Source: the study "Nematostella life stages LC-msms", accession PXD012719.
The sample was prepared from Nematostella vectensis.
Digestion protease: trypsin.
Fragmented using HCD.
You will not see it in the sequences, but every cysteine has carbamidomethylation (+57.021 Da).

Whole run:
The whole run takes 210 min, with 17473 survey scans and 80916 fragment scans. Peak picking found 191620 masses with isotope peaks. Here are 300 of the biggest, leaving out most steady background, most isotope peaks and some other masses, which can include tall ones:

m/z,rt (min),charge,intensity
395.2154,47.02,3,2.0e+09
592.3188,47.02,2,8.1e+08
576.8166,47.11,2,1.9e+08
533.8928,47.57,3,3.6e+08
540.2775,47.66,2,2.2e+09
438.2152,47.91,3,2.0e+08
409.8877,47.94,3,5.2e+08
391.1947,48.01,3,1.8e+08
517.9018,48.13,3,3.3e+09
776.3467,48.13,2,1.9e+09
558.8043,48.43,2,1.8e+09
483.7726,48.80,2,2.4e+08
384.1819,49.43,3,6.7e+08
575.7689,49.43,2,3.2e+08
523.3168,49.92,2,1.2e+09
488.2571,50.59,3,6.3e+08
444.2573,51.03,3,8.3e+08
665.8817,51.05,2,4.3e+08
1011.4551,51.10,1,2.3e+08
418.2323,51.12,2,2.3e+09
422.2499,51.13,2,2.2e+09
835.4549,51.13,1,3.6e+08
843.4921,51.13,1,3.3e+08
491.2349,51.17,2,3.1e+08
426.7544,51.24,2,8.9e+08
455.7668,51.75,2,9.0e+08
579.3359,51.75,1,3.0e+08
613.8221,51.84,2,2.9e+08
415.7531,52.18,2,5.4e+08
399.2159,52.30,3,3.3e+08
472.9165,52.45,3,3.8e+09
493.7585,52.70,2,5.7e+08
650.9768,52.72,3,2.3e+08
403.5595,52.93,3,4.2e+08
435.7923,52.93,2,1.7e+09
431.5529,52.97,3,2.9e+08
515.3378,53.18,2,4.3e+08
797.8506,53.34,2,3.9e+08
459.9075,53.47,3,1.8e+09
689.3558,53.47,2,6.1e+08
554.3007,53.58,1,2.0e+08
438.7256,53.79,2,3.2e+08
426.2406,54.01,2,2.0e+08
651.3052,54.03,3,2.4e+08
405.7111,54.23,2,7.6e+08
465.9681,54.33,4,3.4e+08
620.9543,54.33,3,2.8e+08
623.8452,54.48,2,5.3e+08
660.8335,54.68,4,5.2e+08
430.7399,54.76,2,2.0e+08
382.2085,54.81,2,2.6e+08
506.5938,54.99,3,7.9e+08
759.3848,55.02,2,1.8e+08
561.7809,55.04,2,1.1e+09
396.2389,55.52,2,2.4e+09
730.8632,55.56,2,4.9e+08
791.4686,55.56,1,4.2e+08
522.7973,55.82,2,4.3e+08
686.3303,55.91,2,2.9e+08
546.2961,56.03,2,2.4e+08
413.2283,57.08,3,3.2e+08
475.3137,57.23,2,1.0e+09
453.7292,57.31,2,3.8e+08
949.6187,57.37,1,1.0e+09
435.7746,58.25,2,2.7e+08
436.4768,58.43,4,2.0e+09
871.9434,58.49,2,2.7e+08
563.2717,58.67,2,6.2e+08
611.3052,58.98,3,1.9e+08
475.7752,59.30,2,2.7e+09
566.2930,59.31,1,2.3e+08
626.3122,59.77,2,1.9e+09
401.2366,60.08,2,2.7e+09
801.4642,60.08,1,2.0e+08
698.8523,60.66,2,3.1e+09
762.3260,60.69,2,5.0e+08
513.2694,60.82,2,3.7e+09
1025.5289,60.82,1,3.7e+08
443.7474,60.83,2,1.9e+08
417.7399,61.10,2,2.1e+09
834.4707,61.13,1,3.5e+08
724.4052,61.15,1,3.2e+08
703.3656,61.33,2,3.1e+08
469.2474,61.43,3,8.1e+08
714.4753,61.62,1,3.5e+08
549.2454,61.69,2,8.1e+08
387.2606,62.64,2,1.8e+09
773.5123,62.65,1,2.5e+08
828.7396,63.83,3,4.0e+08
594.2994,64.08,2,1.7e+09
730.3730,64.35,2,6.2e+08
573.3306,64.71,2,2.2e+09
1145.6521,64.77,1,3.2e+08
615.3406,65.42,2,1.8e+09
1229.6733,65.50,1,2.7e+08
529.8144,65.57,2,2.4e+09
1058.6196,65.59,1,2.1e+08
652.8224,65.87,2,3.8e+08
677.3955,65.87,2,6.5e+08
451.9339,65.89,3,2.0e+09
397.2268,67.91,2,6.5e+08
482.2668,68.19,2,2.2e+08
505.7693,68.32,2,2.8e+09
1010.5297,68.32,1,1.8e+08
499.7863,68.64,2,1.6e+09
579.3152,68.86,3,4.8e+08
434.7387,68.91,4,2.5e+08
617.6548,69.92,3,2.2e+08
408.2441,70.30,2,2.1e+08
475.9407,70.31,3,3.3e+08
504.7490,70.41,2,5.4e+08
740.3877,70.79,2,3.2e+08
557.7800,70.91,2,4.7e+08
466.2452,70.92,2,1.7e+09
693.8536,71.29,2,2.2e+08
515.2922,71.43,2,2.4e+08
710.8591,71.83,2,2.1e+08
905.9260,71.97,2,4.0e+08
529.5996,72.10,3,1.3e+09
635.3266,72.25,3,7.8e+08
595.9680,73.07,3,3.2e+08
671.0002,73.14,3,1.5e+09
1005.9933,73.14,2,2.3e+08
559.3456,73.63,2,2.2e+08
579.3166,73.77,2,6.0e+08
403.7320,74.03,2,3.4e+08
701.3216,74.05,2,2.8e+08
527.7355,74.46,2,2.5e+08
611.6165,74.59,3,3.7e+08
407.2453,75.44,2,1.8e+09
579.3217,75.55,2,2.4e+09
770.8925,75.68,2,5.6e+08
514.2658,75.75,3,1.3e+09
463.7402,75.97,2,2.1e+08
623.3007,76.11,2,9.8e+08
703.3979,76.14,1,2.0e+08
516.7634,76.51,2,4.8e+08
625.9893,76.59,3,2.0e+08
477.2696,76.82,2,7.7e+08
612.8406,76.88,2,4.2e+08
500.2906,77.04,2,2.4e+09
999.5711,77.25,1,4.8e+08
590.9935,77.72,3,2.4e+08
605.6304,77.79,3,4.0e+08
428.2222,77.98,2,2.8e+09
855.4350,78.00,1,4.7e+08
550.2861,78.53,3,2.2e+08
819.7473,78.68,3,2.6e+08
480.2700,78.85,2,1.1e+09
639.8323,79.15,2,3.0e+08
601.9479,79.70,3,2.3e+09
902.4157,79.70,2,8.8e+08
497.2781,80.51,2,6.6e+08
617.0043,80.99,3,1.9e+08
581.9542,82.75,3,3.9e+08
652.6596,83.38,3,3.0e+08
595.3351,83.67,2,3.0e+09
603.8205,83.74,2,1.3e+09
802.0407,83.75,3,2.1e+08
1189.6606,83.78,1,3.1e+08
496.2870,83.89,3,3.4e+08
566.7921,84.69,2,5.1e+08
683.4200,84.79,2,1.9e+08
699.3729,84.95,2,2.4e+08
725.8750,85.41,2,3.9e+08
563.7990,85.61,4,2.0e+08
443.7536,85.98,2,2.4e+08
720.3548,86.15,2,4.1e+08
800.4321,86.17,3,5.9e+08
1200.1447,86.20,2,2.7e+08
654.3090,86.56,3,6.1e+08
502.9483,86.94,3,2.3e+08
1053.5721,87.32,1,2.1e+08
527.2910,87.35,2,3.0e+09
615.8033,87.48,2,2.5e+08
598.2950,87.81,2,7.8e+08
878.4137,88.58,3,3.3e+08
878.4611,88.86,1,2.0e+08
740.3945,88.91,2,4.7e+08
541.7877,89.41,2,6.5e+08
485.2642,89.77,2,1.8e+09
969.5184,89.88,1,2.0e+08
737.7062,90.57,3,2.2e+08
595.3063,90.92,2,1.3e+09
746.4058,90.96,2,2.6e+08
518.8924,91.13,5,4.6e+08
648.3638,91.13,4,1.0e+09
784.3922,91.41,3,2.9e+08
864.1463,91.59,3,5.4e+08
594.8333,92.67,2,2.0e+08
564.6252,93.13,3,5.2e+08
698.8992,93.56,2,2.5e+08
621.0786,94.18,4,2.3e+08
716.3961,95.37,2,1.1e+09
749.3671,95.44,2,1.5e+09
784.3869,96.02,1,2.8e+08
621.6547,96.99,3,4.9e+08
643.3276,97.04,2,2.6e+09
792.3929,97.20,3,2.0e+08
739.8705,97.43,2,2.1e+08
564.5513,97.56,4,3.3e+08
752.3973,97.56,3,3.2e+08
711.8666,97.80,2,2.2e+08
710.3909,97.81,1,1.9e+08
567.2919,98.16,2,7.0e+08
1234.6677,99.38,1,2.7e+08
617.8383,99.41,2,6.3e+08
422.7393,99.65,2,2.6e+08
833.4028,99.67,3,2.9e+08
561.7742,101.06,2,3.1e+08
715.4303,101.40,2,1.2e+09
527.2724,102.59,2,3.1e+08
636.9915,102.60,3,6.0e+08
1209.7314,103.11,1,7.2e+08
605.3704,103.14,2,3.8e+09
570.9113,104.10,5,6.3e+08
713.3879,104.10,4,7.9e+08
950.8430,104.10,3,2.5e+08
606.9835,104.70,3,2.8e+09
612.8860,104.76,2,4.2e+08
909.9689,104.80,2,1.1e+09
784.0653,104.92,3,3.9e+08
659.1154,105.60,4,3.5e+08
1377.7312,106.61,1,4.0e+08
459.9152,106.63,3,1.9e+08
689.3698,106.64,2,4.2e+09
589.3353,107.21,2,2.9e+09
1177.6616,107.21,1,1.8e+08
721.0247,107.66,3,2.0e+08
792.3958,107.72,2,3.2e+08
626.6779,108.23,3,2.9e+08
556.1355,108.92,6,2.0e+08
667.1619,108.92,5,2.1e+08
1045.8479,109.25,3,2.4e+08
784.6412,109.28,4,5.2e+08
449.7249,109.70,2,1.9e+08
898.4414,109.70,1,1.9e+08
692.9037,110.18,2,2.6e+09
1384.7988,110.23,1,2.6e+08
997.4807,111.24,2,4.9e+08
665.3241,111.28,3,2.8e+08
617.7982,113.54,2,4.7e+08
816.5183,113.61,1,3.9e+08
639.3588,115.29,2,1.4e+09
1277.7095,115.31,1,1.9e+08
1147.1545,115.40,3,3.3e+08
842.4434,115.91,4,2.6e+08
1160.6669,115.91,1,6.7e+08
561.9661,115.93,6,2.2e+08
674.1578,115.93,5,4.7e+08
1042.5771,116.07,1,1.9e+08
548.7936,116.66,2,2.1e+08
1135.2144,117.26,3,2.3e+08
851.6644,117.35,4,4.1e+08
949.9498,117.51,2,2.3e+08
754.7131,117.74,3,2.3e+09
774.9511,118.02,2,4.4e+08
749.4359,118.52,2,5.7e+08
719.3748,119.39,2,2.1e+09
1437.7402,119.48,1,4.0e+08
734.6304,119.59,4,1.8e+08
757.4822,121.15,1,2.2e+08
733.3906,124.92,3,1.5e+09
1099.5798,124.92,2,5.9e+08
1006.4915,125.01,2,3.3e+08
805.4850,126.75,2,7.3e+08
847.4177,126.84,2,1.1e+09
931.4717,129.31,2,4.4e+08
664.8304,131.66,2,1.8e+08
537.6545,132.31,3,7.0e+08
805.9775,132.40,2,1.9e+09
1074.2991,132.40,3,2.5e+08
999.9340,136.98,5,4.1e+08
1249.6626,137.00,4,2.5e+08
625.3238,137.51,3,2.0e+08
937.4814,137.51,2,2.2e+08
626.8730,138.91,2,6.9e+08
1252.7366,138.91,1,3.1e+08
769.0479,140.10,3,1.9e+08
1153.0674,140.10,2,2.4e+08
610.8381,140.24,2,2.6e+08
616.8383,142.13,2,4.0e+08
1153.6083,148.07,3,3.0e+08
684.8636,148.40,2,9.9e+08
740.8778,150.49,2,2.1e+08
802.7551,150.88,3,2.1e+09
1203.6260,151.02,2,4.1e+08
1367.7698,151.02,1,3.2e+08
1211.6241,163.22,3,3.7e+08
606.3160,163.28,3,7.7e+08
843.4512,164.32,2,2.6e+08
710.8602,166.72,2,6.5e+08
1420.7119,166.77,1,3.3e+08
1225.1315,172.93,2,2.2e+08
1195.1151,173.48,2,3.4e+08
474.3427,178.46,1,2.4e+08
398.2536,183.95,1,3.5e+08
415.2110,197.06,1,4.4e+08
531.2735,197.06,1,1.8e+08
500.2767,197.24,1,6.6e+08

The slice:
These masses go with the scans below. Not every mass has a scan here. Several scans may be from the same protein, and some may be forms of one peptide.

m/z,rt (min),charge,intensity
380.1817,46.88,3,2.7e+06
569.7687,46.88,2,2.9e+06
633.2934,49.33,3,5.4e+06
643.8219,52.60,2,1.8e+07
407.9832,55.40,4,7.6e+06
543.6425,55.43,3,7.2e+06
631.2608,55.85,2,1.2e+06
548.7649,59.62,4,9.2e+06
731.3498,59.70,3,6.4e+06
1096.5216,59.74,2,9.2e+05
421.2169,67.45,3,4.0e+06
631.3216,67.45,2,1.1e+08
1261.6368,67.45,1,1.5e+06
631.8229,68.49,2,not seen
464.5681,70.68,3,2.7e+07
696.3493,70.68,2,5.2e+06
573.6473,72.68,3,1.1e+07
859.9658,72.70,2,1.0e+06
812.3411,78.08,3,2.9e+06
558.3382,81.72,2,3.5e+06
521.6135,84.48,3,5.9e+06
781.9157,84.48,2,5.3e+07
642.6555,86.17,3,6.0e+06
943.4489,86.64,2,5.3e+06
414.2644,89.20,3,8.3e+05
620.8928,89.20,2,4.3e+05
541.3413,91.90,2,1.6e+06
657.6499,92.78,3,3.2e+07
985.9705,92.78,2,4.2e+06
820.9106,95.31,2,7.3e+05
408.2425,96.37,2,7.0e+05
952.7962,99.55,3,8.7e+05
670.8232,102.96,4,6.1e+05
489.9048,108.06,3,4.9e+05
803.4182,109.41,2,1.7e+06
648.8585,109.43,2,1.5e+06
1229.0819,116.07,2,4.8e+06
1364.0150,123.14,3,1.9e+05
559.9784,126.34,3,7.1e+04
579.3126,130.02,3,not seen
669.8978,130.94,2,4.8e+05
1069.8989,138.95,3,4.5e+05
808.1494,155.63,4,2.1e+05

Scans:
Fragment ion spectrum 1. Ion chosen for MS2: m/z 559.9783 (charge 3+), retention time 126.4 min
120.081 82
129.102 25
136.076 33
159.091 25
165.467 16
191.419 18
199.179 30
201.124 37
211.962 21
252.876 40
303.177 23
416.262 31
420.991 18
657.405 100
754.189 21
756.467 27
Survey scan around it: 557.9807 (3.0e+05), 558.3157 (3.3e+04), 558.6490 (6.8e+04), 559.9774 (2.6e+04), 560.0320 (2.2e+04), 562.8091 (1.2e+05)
Best match: FGCISSGVLVGALLAGR at M+1, probability 0.90
Fragment annotation:
ion	m/z
y7	657.405
F immonium	120.081
internal IS	201.124
y4	416.262
y8	756.467
y3	303.177

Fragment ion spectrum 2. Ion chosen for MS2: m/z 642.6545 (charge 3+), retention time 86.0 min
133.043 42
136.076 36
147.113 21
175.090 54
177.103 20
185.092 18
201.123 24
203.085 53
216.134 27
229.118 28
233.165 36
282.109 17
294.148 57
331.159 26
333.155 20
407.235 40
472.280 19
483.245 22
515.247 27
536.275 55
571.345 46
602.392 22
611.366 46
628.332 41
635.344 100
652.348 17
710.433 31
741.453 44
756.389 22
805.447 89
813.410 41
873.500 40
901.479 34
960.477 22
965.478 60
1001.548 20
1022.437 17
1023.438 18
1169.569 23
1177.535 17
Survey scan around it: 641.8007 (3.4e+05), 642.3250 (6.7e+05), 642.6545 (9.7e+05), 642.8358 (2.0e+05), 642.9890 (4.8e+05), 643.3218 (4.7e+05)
Best match: AMVECFNAQYVSLHVR at M+2, probability 0.80
Fragment annotation:
ion	m/z
a2	175.090
b2	203.085
y5	611.366
C(cam) immonium	133.043
y7	873.500
Y immonium	136.076
y6	710.433
y8	1001.548
internal FNA	333.155

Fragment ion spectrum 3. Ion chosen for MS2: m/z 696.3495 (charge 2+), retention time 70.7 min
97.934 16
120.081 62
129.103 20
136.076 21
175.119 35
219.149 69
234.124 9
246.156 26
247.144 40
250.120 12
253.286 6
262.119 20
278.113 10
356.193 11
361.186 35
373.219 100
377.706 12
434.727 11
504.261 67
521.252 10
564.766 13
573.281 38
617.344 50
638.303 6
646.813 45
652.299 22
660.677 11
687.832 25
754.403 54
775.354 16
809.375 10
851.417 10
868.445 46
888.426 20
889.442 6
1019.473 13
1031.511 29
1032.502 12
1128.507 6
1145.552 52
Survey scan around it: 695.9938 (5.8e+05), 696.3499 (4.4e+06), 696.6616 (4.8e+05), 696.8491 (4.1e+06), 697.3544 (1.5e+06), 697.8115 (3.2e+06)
Best match: VFNYNHLMPTR, probability 0.99
Fragment annotation:
ion	m/z
y3	373.219
a2	219.149
y4	504.261
F immonium	120.081
y6	754.403
y9	1145.552
y5	617.344
y7	868.445
y10 2+	646.813
b2	247.144
y9 2+	573.281
b3	361.186
y1	175.119
y8	1031.511
precursor-NH3 2+	687.832
Y immonium	136.076
b7	888.426
internal FN	262.119
b6	775.354
b8	1019.473
y9-NH3 2+	564.766
internal NY-CO	250.120
y6 2+	377.706
y3-NH3	356.193
y7 2+	434.727
y7-NH3	851.417
internal NY	278.113
internal FN-CO	234.124

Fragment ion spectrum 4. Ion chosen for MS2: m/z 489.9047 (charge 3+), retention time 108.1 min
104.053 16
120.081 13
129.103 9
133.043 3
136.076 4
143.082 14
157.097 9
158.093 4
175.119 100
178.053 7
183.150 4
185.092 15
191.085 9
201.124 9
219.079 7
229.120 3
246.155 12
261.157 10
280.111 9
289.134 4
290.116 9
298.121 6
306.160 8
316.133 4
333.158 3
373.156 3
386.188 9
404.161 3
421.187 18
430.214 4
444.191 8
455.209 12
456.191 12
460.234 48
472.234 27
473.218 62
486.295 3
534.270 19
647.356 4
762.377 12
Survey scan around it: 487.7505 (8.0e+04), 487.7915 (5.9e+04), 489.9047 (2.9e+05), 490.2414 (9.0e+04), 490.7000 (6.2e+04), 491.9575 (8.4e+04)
Best match: SMAMTAIDLLCNK, probability 0.99
Fragment annotation:
ion	m/z
y4	534.270
y3	421.187
M immonium	104.053
y6	762.377
y2	261.157
a2	191.085
y1-H2O	129.103
b3	290.116
b2	219.079
y5	647.356
y3-NH3	404.161
C(cam) immonium	133.043

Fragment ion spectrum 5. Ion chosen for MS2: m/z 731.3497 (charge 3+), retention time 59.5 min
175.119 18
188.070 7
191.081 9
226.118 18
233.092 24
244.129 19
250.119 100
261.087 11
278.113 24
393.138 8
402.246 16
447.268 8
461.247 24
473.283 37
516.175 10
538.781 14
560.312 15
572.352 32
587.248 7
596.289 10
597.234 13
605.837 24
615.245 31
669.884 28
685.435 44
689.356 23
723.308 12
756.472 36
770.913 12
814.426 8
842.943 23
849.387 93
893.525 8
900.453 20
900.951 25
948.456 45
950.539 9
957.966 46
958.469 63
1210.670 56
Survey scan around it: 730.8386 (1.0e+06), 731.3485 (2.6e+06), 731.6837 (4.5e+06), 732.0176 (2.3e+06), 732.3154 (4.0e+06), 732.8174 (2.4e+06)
Best match: NYDDGSSDKPYGHALVAGVAR, probability 0.99
Fragment annotation:
ion	m/z
a2	250.119
y19 2+ isotope	958.469
y12	1210.670
y19 2+	957.966
y7	685.435
y5	473.283
y8	756.472
y6	572.352
y13 2+	669.884
y18 2+ isotope	900.951
y12 2+	605.837
b2	278.113
y17 2+	842.943
y18 2+	900.453
internal DK	244.129
y1	175.119
y4	402.246
y15 2+	770.913
b2-NH3	261.087
b3	393.138
y16 2+	814.426
y9	893.525
y9 2+	447.268

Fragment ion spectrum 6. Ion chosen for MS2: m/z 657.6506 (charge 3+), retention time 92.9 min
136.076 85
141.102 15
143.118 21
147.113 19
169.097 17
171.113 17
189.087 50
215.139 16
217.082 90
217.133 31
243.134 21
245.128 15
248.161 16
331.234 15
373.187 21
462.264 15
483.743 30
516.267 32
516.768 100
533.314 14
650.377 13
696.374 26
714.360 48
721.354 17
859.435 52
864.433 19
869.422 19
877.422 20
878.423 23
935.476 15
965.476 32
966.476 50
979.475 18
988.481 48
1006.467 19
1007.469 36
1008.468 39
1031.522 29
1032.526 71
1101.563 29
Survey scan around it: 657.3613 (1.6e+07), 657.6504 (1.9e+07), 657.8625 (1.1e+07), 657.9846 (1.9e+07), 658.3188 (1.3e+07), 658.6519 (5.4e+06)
Best match: MRLPSEYEPFQMDVTK, probability 0.90
Fragment annotation:
ion	m/z
Y immonium	136.076
b6	714.360
y8	965.476
internal PFQ	373.187
b7	877.422
b8	1006.467
y1	147.113
y6	721.354
y2	248.161

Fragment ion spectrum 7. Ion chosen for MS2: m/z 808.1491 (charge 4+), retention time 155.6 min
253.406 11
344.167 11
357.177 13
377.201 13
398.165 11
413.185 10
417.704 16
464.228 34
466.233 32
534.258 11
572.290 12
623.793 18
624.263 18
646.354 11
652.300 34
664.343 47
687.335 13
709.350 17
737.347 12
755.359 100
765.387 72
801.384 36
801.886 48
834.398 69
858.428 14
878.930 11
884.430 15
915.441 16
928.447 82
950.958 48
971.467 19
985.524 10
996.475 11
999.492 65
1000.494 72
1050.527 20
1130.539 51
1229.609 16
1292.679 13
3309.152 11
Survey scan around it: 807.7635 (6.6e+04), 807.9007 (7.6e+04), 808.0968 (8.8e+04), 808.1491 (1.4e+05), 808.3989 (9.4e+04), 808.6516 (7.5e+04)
Best match: GHAAHAAAFPWEGINALDAVVMAYTSISAMR at M+1, probability 0.99
Fragment annotation:
ion	m/z
y8	928.447
y7	765.387
b20 2+	1000.494
b9	834.398
y9	999.492
y10	1130.539
b19 2+	950.958
b16 2+ isotope	801.886
y6	664.343
b16 2+	801.384
y4	464.228
b13 2+	652.300
b10 2+	466.233
b12 2+	623.793
y11	1229.609
b9 2+	417.704
b18 2+	915.441
b8	687.335
y3	377.201
b17 3+	572.290
b8 2+	344.167
internal PWE	413.185

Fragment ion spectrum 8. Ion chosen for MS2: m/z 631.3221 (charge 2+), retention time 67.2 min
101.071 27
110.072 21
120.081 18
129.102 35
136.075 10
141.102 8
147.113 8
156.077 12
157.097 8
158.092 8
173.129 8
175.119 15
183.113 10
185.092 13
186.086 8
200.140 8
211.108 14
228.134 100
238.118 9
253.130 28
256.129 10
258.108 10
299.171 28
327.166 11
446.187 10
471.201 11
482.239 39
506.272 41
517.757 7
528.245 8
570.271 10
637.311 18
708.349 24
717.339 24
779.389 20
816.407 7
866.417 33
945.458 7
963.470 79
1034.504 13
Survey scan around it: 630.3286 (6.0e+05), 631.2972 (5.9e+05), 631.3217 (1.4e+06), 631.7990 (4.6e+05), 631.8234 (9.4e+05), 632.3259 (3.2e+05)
Best match: LNAPSAAMPYAR, probability 0.99
Fragment annotation:
ion	m/z
b2	228.134
y9	963.470
y4	506.272
y9 2+	482.239
y8	866.417
b3	299.171
y6	708.349
y7	779.389
y5	637.311
y1	175.119
b2-NH3	211.108
internal PS	185.092
y10	1034.504
internal APSA	327.166
internal APS	256.129
Y immonium	136.075
internal APS-H2O	238.118
internal NA	186.086
internal PS-CO	157.097
y1-NH3	158.092
a2	200.140
y9-H2O	945.458
y10 2+	517.757

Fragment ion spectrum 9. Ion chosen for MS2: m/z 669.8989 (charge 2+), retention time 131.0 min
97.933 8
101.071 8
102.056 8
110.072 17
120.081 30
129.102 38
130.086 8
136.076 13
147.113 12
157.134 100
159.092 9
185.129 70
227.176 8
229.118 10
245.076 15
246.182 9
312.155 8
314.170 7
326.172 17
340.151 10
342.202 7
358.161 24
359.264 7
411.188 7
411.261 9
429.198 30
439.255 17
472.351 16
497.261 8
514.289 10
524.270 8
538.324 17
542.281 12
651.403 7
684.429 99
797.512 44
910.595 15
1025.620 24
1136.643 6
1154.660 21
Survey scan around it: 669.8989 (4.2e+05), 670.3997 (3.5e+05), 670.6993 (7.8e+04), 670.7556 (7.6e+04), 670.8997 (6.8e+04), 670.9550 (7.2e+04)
Best match: ALEDILPDLLVK, probability 0.99
Fragment annotation:
ion	m/z
a2	157.134
y6	684.429
b2	185.129
y7	797.512
y1-H2O	129.102
b4	429.198
y9	1025.620
internal LED	358.161
y10	1154.660
internal PDLLV	538.324
internal LPD	326.172
internal DILP	439.255
y4	472.351
y8	910.595
internal ED	245.076
y1	147.113
b5	542.281
a5	514.289
internal LED-H2O	340.151
internal DI	229.118
y2	246.182
internal IL	227.176
y1-NH3	130.086
E immonium	102.056
b5-H2O	524.270
internal DIL	342.202
b3	314.170
y3	359.264
b4-H2O	411.188
y10-H2O	1136.643

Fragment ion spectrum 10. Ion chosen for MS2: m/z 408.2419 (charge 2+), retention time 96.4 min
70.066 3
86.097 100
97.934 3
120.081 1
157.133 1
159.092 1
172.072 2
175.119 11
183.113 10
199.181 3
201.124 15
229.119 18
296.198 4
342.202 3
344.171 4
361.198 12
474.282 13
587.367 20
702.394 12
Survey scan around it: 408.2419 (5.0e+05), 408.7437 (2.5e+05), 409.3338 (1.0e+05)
Best match: LDIGRNK, probability 0.40
Fragment annotation:
ion	m/z
L/I immonium	86.097
y5	587.367
b2	229.119
a2	201.124
y4	474.282
y6	702.394
b3	342.202

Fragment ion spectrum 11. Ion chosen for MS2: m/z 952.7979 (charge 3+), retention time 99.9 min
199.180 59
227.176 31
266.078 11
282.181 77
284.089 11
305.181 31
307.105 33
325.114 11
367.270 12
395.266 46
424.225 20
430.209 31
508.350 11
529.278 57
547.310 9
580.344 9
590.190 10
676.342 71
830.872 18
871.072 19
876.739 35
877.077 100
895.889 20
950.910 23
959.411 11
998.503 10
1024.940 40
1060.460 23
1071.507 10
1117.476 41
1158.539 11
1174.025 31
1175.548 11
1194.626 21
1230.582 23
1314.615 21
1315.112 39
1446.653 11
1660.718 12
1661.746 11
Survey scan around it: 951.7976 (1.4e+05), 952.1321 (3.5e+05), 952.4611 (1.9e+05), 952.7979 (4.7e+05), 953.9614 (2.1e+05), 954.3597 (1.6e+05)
Best match: ILPALLNAMQESQGTESHEEELESAK at M+2, probability 0.99
Fragment annotation:
ion	m/z
y24 3+ isotope	877.077
internal LPA	282.181
y6	676.342
a2	199.180
b4	395.266
y20 2+	1117.476
y18 2+	1024.940
y24 2+ isotope	1315.112
y24 3+	876.739
internal LNAM	430.209
b2	227.176
y3	305.181
y21 2+	1174.025
y22 2+	1230.582
y19 2+	1060.460
y17-NH3 2+	950.910
y24 2+	1314.615
y15 2+	830.872
a4	367.270
y15	1660.718
y17 2+	959.411
y10	1158.539
b5	508.350
y9	1071.507
internal PALLNA	580.344
y5	547.310

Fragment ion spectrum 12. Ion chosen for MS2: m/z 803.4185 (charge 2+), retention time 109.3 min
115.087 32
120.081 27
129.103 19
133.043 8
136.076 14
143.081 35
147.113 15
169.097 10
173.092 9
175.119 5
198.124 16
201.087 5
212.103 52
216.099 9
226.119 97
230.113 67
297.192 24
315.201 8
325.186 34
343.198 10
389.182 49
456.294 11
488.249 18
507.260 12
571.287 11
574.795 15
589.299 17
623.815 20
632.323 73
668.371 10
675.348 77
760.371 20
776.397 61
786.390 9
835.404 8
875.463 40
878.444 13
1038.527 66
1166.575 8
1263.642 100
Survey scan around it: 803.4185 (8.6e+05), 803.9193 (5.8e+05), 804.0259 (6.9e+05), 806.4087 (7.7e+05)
Best match: [Carbamyl]-VSLPQYVTPACSIK, probability 0.85
Fragment annotation:
ion	m/z
y11	1263.642
internal PQ	226.119
y6	675.348
y11 2+	632.323
b2	230.113
y9	1038.527
y7	776.397
b2-H2O	212.103
internal PQY	389.182
y8	875.463
b1	143.081
b3-H2O	325.186
a1	115.087
y11-NH3 2+	623.815
y1-H2O	129.103
internal PQYV	488.249
internal PQYVT	589.299
internal PQ-CO	198.124
y1	147.113
y10-H2O 2+	574.795
Y immonium	136.076
y4	507.260
b3	343.198
internal PA	169.097
a3	315.201
C(cam) immonium	133.043

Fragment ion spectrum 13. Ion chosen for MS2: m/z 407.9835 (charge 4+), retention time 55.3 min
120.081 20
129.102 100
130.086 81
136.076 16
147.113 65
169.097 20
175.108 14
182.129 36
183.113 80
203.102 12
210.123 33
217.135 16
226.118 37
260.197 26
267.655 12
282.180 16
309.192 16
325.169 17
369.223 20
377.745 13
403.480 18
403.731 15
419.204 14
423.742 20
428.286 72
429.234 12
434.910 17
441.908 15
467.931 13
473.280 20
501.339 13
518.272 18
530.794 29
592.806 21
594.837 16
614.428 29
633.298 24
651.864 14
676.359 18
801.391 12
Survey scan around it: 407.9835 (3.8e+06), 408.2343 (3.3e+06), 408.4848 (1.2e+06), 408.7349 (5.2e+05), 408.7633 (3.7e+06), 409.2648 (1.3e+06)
Best match: QVVNKDVFRDPALK, probability 0.99
Fragment annotation:
ion	m/z
y1-H2O	129.102
y1-NH3	130.086
y4	428.286
y1	147.113
b2-H2O	210.123
y9 2+	530.794
y2	260.197
b10-NH3 2+	592.806
y8 2+	473.280
y7 2+	423.742
F immonium	120.081
internal PA	169.097
b12-H2O 2+	676.359
internal DVFR	518.272
precursor-H2O 4+	403.480
y11 3+	434.910
b3-H2O	309.192
internal PAL	282.180
y10 2+	594.837
precursor-NH3 4+	403.731
internal FRD	419.204
y11 2+	651.864
y12 3+	467.931

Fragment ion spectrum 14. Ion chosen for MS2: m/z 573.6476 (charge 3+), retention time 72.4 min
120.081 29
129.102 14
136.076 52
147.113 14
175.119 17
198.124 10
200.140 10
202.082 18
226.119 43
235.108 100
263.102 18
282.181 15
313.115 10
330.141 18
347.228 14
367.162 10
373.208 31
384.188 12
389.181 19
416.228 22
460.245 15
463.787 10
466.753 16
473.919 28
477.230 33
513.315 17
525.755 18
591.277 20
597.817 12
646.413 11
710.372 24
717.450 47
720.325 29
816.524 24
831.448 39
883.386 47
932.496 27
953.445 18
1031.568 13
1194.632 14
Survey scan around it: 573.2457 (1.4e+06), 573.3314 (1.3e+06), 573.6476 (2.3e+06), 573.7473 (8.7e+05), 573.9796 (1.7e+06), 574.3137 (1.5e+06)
Best match: VSLPQYVTPACSIKR, probability 0.90
Fragment annotation:
ion	m/z
Y immonium	136.076
y7	831.448
y12 3+	473.919
y8	932.496
y12 2+	710.372
y7 2+	416.228
internal PQY	389.181
y1	175.119
y8 2+	466.753
b3-H2O	282.181
y10	1194.632
y9	1031.568
y10 2+	597.817
y3-NH3 2+	200.140

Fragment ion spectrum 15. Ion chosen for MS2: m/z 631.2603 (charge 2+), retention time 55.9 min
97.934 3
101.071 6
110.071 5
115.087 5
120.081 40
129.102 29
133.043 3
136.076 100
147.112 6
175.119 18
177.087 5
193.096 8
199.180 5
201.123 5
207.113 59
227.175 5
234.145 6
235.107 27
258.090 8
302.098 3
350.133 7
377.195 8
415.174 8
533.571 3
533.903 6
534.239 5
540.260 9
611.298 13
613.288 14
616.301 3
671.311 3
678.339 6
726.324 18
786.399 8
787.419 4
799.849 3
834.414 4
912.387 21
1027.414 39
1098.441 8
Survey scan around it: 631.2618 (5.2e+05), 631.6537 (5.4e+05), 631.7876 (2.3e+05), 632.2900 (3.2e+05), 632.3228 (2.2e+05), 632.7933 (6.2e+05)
Best match: YADGEDAYAMR, probability 0.99
Fragment annotation:
ion	m/z
Y immonium	136.076
a2	207.113
y9	1027.414
b2	235.107
y8	912.387
y6	726.324
y1	175.119
y5	611.298
y4	540.260
y10	1098.441
y3	377.195
b3	350.133
internal DGE	302.098

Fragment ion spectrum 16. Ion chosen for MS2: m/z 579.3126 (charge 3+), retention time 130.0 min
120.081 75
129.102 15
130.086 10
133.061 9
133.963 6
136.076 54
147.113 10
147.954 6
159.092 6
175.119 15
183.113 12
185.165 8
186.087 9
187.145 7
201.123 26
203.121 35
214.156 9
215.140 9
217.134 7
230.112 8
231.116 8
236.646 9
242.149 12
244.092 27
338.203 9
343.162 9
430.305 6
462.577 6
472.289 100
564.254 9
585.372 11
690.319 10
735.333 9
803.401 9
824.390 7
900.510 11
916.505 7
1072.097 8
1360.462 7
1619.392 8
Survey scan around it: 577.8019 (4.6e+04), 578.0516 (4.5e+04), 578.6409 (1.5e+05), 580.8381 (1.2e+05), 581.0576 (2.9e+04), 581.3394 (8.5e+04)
Best match: DQVTQYVDSLIPTVR at M+2, probability 0.99
Fragment annotation:
ion	m/z
y4	472.289
Y immonium	136.076
b2	244.092
y1	175.119
y5	585.372
y8	900.510
b6	735.333
b3	343.162
y4 2+	236.646

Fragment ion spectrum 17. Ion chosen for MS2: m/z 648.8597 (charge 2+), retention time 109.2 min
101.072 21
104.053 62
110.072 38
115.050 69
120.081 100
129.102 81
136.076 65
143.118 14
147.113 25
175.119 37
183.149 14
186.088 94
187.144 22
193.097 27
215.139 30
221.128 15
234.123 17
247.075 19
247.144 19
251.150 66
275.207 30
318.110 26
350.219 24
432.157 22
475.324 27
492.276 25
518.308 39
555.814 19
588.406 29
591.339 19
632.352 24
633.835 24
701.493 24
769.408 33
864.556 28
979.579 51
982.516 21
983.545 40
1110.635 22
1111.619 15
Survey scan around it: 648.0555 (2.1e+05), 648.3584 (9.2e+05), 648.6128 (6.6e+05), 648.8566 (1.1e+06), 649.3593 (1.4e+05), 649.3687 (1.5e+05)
Best match: unidentified

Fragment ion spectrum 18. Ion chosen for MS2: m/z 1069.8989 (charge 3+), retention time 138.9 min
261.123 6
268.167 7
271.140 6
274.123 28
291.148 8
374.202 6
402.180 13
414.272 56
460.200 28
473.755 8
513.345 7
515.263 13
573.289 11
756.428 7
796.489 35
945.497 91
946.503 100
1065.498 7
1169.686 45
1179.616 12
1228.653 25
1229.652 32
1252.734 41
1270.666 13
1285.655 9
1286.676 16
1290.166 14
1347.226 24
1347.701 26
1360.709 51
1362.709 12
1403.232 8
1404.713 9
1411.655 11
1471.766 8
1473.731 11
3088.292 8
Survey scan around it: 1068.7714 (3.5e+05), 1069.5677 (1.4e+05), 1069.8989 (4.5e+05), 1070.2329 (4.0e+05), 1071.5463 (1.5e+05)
Best match: MAAQIIGNMYSLTDTKDLAPYLPSVVPGLK at M+1, probability 0.90
Fragment annotation:
ion	m/z
y4	414.272
y11	1169.686
y8	796.489
b3	274.123
internal DTKD	460.200
b25 2+	1347.701
y24 2+	1290.166
b4	402.180
b5	515.263
y26 2+	1403.232
internal PGL	268.167
y5	513.345
internal AAQ	271.140

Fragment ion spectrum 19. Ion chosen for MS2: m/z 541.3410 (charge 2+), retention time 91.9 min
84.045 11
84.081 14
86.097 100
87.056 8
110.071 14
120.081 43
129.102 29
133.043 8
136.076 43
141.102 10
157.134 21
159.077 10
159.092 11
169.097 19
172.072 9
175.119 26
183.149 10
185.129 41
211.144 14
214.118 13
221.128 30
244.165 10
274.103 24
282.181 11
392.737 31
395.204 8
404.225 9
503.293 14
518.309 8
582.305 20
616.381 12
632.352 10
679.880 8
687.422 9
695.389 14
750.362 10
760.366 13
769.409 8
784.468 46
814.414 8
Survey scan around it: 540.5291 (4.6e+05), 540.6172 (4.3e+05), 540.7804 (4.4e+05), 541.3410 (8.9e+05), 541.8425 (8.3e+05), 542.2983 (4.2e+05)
Best match: ALLPALVASAR, probability 0.99
Fragment annotation:
ion	m/z
L/I immonium	86.097
y8	784.468
b2	185.129
y8 2+	392.737
y1	175.119
a2	157.134
internal PA	169.097
y5	503.293
internal LP	211.144
y6	616.381
internal LPA	282.181
internal LP-CO	183.149
internal AS	159.077
internal PA-CO	141.102
y7	687.422
y4	404.225

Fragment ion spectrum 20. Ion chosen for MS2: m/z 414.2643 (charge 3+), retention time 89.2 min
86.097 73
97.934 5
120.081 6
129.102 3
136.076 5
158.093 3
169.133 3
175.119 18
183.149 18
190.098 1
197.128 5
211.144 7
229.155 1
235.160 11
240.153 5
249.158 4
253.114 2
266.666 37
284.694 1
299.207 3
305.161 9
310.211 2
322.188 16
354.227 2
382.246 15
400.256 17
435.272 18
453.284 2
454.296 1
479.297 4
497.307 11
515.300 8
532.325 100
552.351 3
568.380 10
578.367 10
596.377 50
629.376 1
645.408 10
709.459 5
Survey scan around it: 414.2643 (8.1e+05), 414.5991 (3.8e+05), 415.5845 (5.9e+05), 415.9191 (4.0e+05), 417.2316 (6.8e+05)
Best match: KGITPVLPIFR, probability 0.99
Fragment annotation:
ion	m/z
y4	532.325
L/I immonium	86.097
b6	596.377
y4 2+	266.666
internal LP-CO	183.149
y1	175.119
y3	435.272
b4	400.256
y2	322.188
b4-H2O	382.246
b5	497.307
b6-H2O	578.367
a6	568.380
y5	645.408
y2-NH3	305.161
y4-NH3	515.300
internal LP	211.144
F immonium	120.081
b5-H2O 2+	240.153
b7	709.459
internal PV	197.128
b5-H2O	479.297
b5 2+	249.158
y1-NH3	158.093
internal PV-CO	169.133
b3	299.207
internal PVL	310.211

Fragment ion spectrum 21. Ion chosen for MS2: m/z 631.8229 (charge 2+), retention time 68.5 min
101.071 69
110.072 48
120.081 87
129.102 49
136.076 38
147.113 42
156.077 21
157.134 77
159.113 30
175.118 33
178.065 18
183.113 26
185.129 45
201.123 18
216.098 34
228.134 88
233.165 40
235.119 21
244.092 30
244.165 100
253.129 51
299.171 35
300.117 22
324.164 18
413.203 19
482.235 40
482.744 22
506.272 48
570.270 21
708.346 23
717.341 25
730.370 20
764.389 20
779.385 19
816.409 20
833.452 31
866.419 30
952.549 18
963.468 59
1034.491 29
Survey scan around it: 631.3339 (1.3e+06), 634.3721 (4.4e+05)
Best match: LNAPSAAMPYAR at M+1, probability 0.99
Fragment annotation:
ion	m/z
b2	228.134
y9	963.468
y4	506.272
y9 2+	482.235
Y immonium	136.076
b3	299.171
y1	175.118
y8	866.419
y6	708.346
y7	779.385

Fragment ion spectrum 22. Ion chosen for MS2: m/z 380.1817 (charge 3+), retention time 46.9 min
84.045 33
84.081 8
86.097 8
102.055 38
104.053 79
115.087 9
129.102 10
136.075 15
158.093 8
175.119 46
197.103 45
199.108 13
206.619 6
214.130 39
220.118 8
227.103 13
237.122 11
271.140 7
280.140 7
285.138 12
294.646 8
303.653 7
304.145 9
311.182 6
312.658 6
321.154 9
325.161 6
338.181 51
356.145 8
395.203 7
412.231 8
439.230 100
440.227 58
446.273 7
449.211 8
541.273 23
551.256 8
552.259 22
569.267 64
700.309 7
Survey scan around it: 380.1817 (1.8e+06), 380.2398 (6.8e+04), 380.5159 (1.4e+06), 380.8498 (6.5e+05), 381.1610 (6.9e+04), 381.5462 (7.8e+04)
Best match: GRPEEMTYR, probability 0.99
Fragment annotation:
ion	m/z
y3	439.230
M immonium	104.053
b5	569.267
b4	440.227
y2	338.181
y1	175.119
b2-NH3	197.103
b2	214.130
E immonium	102.055
E-H2O immonium	84.045
a5	541.273
y4-H2O	552.259
Y immonium	136.075
internal PE	227.103
internal PE-CO	199.108
b5 2+	285.138
y2-NH3	321.154
b5-H2O	551.256
y3 2+	220.118
a4	412.231
y1-NH3	158.093
internal PEE	356.145
b6	700.309
b3	311.182

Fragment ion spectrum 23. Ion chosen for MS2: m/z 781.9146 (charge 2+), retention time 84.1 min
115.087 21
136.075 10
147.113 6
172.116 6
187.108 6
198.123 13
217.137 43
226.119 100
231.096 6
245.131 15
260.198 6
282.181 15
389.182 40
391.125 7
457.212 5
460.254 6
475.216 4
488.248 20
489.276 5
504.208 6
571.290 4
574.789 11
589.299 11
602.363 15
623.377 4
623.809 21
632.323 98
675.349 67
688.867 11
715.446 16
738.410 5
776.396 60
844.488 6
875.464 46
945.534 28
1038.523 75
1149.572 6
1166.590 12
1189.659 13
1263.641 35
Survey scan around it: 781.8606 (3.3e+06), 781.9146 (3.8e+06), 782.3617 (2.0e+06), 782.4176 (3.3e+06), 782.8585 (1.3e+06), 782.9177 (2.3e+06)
Compared with scan 12, the neutral mass is about 43.01 Da lighter. Recurring here: scan 12's y1, y6, y7, y8, y9, y11 and y11 2+. Shifted by that mass: scan 12's b2 to 187.108.
Best match: VSLPQYVTPACSIK, probability 0.99
Fragment annotation:
ion	m/z
internal PQ	226.119
y11 2+	632.323
y9	1038.523
y6	675.349
y7	776.396
y8	875.464
internal PQY	389.182
y11	1263.641
y11-NH3 2+	623.809
internal PQYV	488.248
b3-H2O	282.181
internal PQ-CO	198.123
y10	1166.590
y12 2+	688.867
y10-H2O 2+	574.789
internal PQYVT	589.299
Y immonium	136.075
y1	147.113
b2	187.108
y10-NH3	1149.572
y2	260.198

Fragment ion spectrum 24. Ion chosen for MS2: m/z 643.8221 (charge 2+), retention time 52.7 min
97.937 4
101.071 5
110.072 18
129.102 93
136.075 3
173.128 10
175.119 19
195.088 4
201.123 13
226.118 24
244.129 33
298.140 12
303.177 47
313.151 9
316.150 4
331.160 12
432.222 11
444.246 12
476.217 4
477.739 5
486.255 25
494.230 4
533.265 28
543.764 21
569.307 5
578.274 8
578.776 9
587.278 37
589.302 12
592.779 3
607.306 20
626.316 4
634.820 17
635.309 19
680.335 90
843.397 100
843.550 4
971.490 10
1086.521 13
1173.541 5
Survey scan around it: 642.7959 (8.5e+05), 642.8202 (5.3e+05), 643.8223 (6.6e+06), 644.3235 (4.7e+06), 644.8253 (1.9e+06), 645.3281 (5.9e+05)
Best match: LSDKYFTEQR, probability 0.99
Fragment annotation:
ion	m/z
y6	843.397
y5	680.335
y2	303.177
y9 2+	587.278
internal DK	244.129
y4	533.265
y7 2+	486.255
y8 2+	543.764
b5	607.306
precursor-NH3 2+	635.309
y1	175.119
precursor-H2O 2+	634.820
y8	1086.521
b2	201.123
b3-H2O	298.140
internal SDK	331.160
b5-H2O	589.302
b4	444.246
y3	432.222
y7	971.490
a2	173.128
internal SDK-H2O	313.151
y9-NH3 2+	578.776
y9-H2O 2+	578.274
y9	1173.541
y7-NH3 2+	477.739
Q immonium	101.071
b3	316.150
Y immonium	136.075

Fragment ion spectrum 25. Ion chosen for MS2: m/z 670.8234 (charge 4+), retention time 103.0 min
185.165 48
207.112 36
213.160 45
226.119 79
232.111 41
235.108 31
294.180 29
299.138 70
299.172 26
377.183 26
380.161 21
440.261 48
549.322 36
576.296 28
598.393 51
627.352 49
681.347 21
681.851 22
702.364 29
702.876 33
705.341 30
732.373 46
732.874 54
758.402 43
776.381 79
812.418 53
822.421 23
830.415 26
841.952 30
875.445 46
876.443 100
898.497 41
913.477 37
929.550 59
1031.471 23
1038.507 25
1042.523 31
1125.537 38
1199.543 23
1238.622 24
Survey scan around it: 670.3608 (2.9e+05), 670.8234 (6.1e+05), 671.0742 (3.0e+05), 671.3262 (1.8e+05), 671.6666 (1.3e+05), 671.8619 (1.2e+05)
Best match: YYFYHGLSWPQLSYVAEDEKGK, probability 0.90
Fragment annotation:
ion	m/z
y7	776.381
a2	299.138
y13 2+ isotope	732.874
y8	875.445
y13 2+	732.373
y10	1125.537
y6	705.341
y5	576.296
y9	1038.507
y11	1238.622
b9-H2O	1199.543
b8	1031.471

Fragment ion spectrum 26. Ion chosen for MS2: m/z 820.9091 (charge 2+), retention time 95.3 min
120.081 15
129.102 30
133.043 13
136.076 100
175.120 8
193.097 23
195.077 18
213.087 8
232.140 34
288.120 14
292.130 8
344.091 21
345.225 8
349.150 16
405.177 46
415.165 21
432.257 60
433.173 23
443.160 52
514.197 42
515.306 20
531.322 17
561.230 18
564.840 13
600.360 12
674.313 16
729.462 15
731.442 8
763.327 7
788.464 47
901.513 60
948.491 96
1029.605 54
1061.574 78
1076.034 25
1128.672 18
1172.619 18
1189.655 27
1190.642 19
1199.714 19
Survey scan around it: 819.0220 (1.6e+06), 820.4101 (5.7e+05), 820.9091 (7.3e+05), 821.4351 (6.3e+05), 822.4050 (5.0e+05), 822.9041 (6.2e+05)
Best match: ETGYQLCGSLVSLGR at M+1, probability 0.99
Fragment annotation:
ion	m/z
Y immonium	136.076
y9	948.491
y10	1061.574
y4	432.257
y8	788.464
y2	232.140
y11	1189.655
b4-H2O	433.173
y11-NH3	1172.619
b5-H2O	561.230
y5	531.322
internal GYQ	349.150
b6-H2O	674.313
b3	288.120
C(cam) immonium	133.043
y3	345.225
y7	731.442
internal YQ	292.130
y1	175.120
b2-H2O	213.087

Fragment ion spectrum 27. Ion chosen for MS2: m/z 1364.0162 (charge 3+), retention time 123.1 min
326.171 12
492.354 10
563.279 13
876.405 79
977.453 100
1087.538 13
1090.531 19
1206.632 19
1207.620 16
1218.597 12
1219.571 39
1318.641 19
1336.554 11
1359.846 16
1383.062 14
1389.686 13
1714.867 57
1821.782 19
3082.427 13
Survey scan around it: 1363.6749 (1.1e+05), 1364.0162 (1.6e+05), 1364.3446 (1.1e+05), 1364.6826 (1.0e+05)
Best match: FFIVDKPVEMPETELVNEGVTPVEAVEITPSESQNSK at M+1, probability 0.85
Fragment annotation:
ion	m/z
y9	977.453
y8	876.405
y16	1714.867
y11	1219.571
b10	1206.632
y12	1318.641
y10	1090.531
y13	1389.686
y5	563.279
internal PVE	326.171

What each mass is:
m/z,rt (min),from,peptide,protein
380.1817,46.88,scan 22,GRPEEMTYR,Angiotensin-converting enzyme (A7RVF2)
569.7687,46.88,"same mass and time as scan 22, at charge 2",GRPEEMTYR,Angiotensin-converting enzyme (A7RVF2)
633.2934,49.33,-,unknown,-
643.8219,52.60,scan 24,LSDKYFTEQR,Angiotensin-converting enzyme (A7RVF2)
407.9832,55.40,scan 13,QVVNKDVFRDPALK,60S ribosomal protein L27 (A7S072)
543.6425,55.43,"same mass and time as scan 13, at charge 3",QVVNKDVFRDPALK,60S ribosomal protein L27 (A7S072)
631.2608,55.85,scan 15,YADGEDAYAMR,N-terminal amino-acid N(alpha)-acetyltransferase NatA (A7SJ87)
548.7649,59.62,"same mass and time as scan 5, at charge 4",NYDDGSSDKPYGHALVAGVAR,60S ribosomal protein L27 (A7S072)
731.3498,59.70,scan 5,NYDDGSSDKPYGHALVAGVAR,60S ribosomal protein L27 (A7S072)
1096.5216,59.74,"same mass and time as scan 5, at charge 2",NYDDGSSDKPYGHALVAGVAR,60S ribosomal protein L27 (A7S072)
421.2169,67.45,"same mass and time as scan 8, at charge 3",LNAPSAAMPYAR,Angiotensin-converting enzyme (A7RVF2)
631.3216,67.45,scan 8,LNAPSAAMPYAR,Angiotensin-converting enzyme (A7RVF2)
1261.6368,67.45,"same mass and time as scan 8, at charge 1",LNAPSAAMPYAR,Angiotensin-converting enzyme (A7RVF2)
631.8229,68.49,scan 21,LNAPSAAMPYAR at M+1,Angiotensin-converting enzyme (A7RVF2)
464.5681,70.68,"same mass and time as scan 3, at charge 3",VFNYNHLMPTR,60S ribosomal protein L27 (A7S072)
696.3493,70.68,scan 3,VFNYNHLMPTR,60S ribosomal protein L27 (A7S072)
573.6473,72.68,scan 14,VSLPQYVTPACSIKR,Angiotensin-converting enzyme (A7RVF2)
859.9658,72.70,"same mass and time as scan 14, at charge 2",VSLPQYVTPACSIKR,Angiotensin-converting enzyme (A7RVF2)
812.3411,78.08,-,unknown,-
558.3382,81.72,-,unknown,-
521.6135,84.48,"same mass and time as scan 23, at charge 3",VSLPQYVTPACSIK,Angiotensin-converting enzyme (A7RVF2)
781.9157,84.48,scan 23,VSLPQYVTPACSIK,Angiotensin-converting enzyme (A7RVF2)
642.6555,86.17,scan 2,AMVECFNAQYVSLHVR at M+2 (uncertain),"N-terminal amino-acid N(alpha)-acetyltransferase NatA (A7SJ87), if the peptide is right"
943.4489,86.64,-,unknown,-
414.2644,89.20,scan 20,KGITPVLPIFR,TOG domain-containing protein (A7SAH1)
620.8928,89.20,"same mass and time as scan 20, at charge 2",KGITPVLPIFR,TOG domain-containing protein (A7SAH1)
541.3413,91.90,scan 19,ALLPALVASAR,TOG domain-containing protein (A7SAH1)
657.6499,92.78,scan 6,MRLPSEYEPFQMDVTK,Angiotensin-converting enzyme (A7RVF2)
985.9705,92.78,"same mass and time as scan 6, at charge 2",MRLPSEYEPFQMDVTK,Angiotensin-converting enzyme (A7RVF2)
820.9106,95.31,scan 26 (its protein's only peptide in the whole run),ETGYQLCGSLVSLGR at M+1,Uncharacterized protein (A7T431) (rests on one peptide)
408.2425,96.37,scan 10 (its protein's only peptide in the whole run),LDIGRNK (only a guess),"Uncharacterized protein (A7SA74), if the peptide is right (rests on one peptide)"
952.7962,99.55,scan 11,ILPALLNAMQESQGTESHEEELESAK at M+2,TOG domain-containing protein (A7SAH1)
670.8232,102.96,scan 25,YYFYHGLSWPQLSYVAEDEKGK,N-terminal amino-acid N(alpha)-acetyltransferase NatA (A7SJ87)
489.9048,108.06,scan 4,SMAMTAIDLLCNK,Peptidase M20 domain-containing protein 2 (A7SUT4)
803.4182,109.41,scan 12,[Carbamyl]-VSLPQYVTPACSIK,Angiotensin-converting enzyme (A7RVF2)
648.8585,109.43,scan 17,unknown,-
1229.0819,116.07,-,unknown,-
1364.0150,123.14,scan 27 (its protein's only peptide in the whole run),FFIVDKPVEMPETELVNEGVTPVEAVEITPSESQNSK at M+1,MICOS complex subunit (A7SCI9) (rests on one peptide)
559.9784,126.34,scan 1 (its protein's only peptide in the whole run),FGCISSGVLVGALLAGR at M+1,MICOS complex subunit (A7SCI9) (rests on one peptide)
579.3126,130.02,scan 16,DQVTQYVDSLIPTVR at M+2,TOG domain-containing protein (A7SAH1)
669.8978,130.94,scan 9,ALEDILPDLLVK,TOG domain-containing protein (A7SAH1)
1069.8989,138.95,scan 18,MAAQIIGNMYSLTDTKDLAPYLPSVVPGLK at M+1,TOG domain-containing protein (A7SAH1)
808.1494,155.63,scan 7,GHAAHAAAFPWEGINALDAVVMAYTSISAMR at M+1,Peptidase M20 domain-containing protein 2 (A7SUT4)

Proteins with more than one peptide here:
- Scans 1 and 27: 2 peptides of MICOS complex subunit (NEMVEDRAFT_v1g210155, A7SCI9). These scans cover residues 115-131 and 209-245 of its 336 residues.
- Scans 3, 5 and 13: 3 peptides of 60S ribosomal protein L27 (NEMVEDRAFT_v1g234712, A7S072). These scans cover residues 28-48, 74-84 and 94-107 of its 136 residues.
- Scans 4 and 7: 2 peptides of Peptidase M20 domain-containing protein 2 (NEMVEDRAFT_v1g132910, A7SUT4). These scans cover residues 182-212 and 347-359 of its 377 residues.
- Scans 6, 8, 12, 14, 21, 22, 23 and 24: 6 peptides of Angiotensin-converting enzyme (NEMVEDRAFT_v1g240958, A7RVF2). These scans cover residues 31-45, 58-69, 114-122, 143-158 and 160-169 of its 372 residues.
- Scans 9, 11, 16, 18, 19 and 20: 6 peptides of TOG domain-containing protein (NEMVEDRAFT_v1g168356, A7SAH1). These scans cover residues 291-320, 653-667, 696-707, 768-793, 915-925 and 1247-1257 of its 1330 residues.
- Scans 15 and 25: 2 peptides of N-terminal amino-acid N(alpha)-acetyltransferase NatA (NEMVEDRAFT_v1g230324, A7SJ87). These scans cover residues 30-51 and 138-148 of its 158 residues. Scan 2 may belong here too.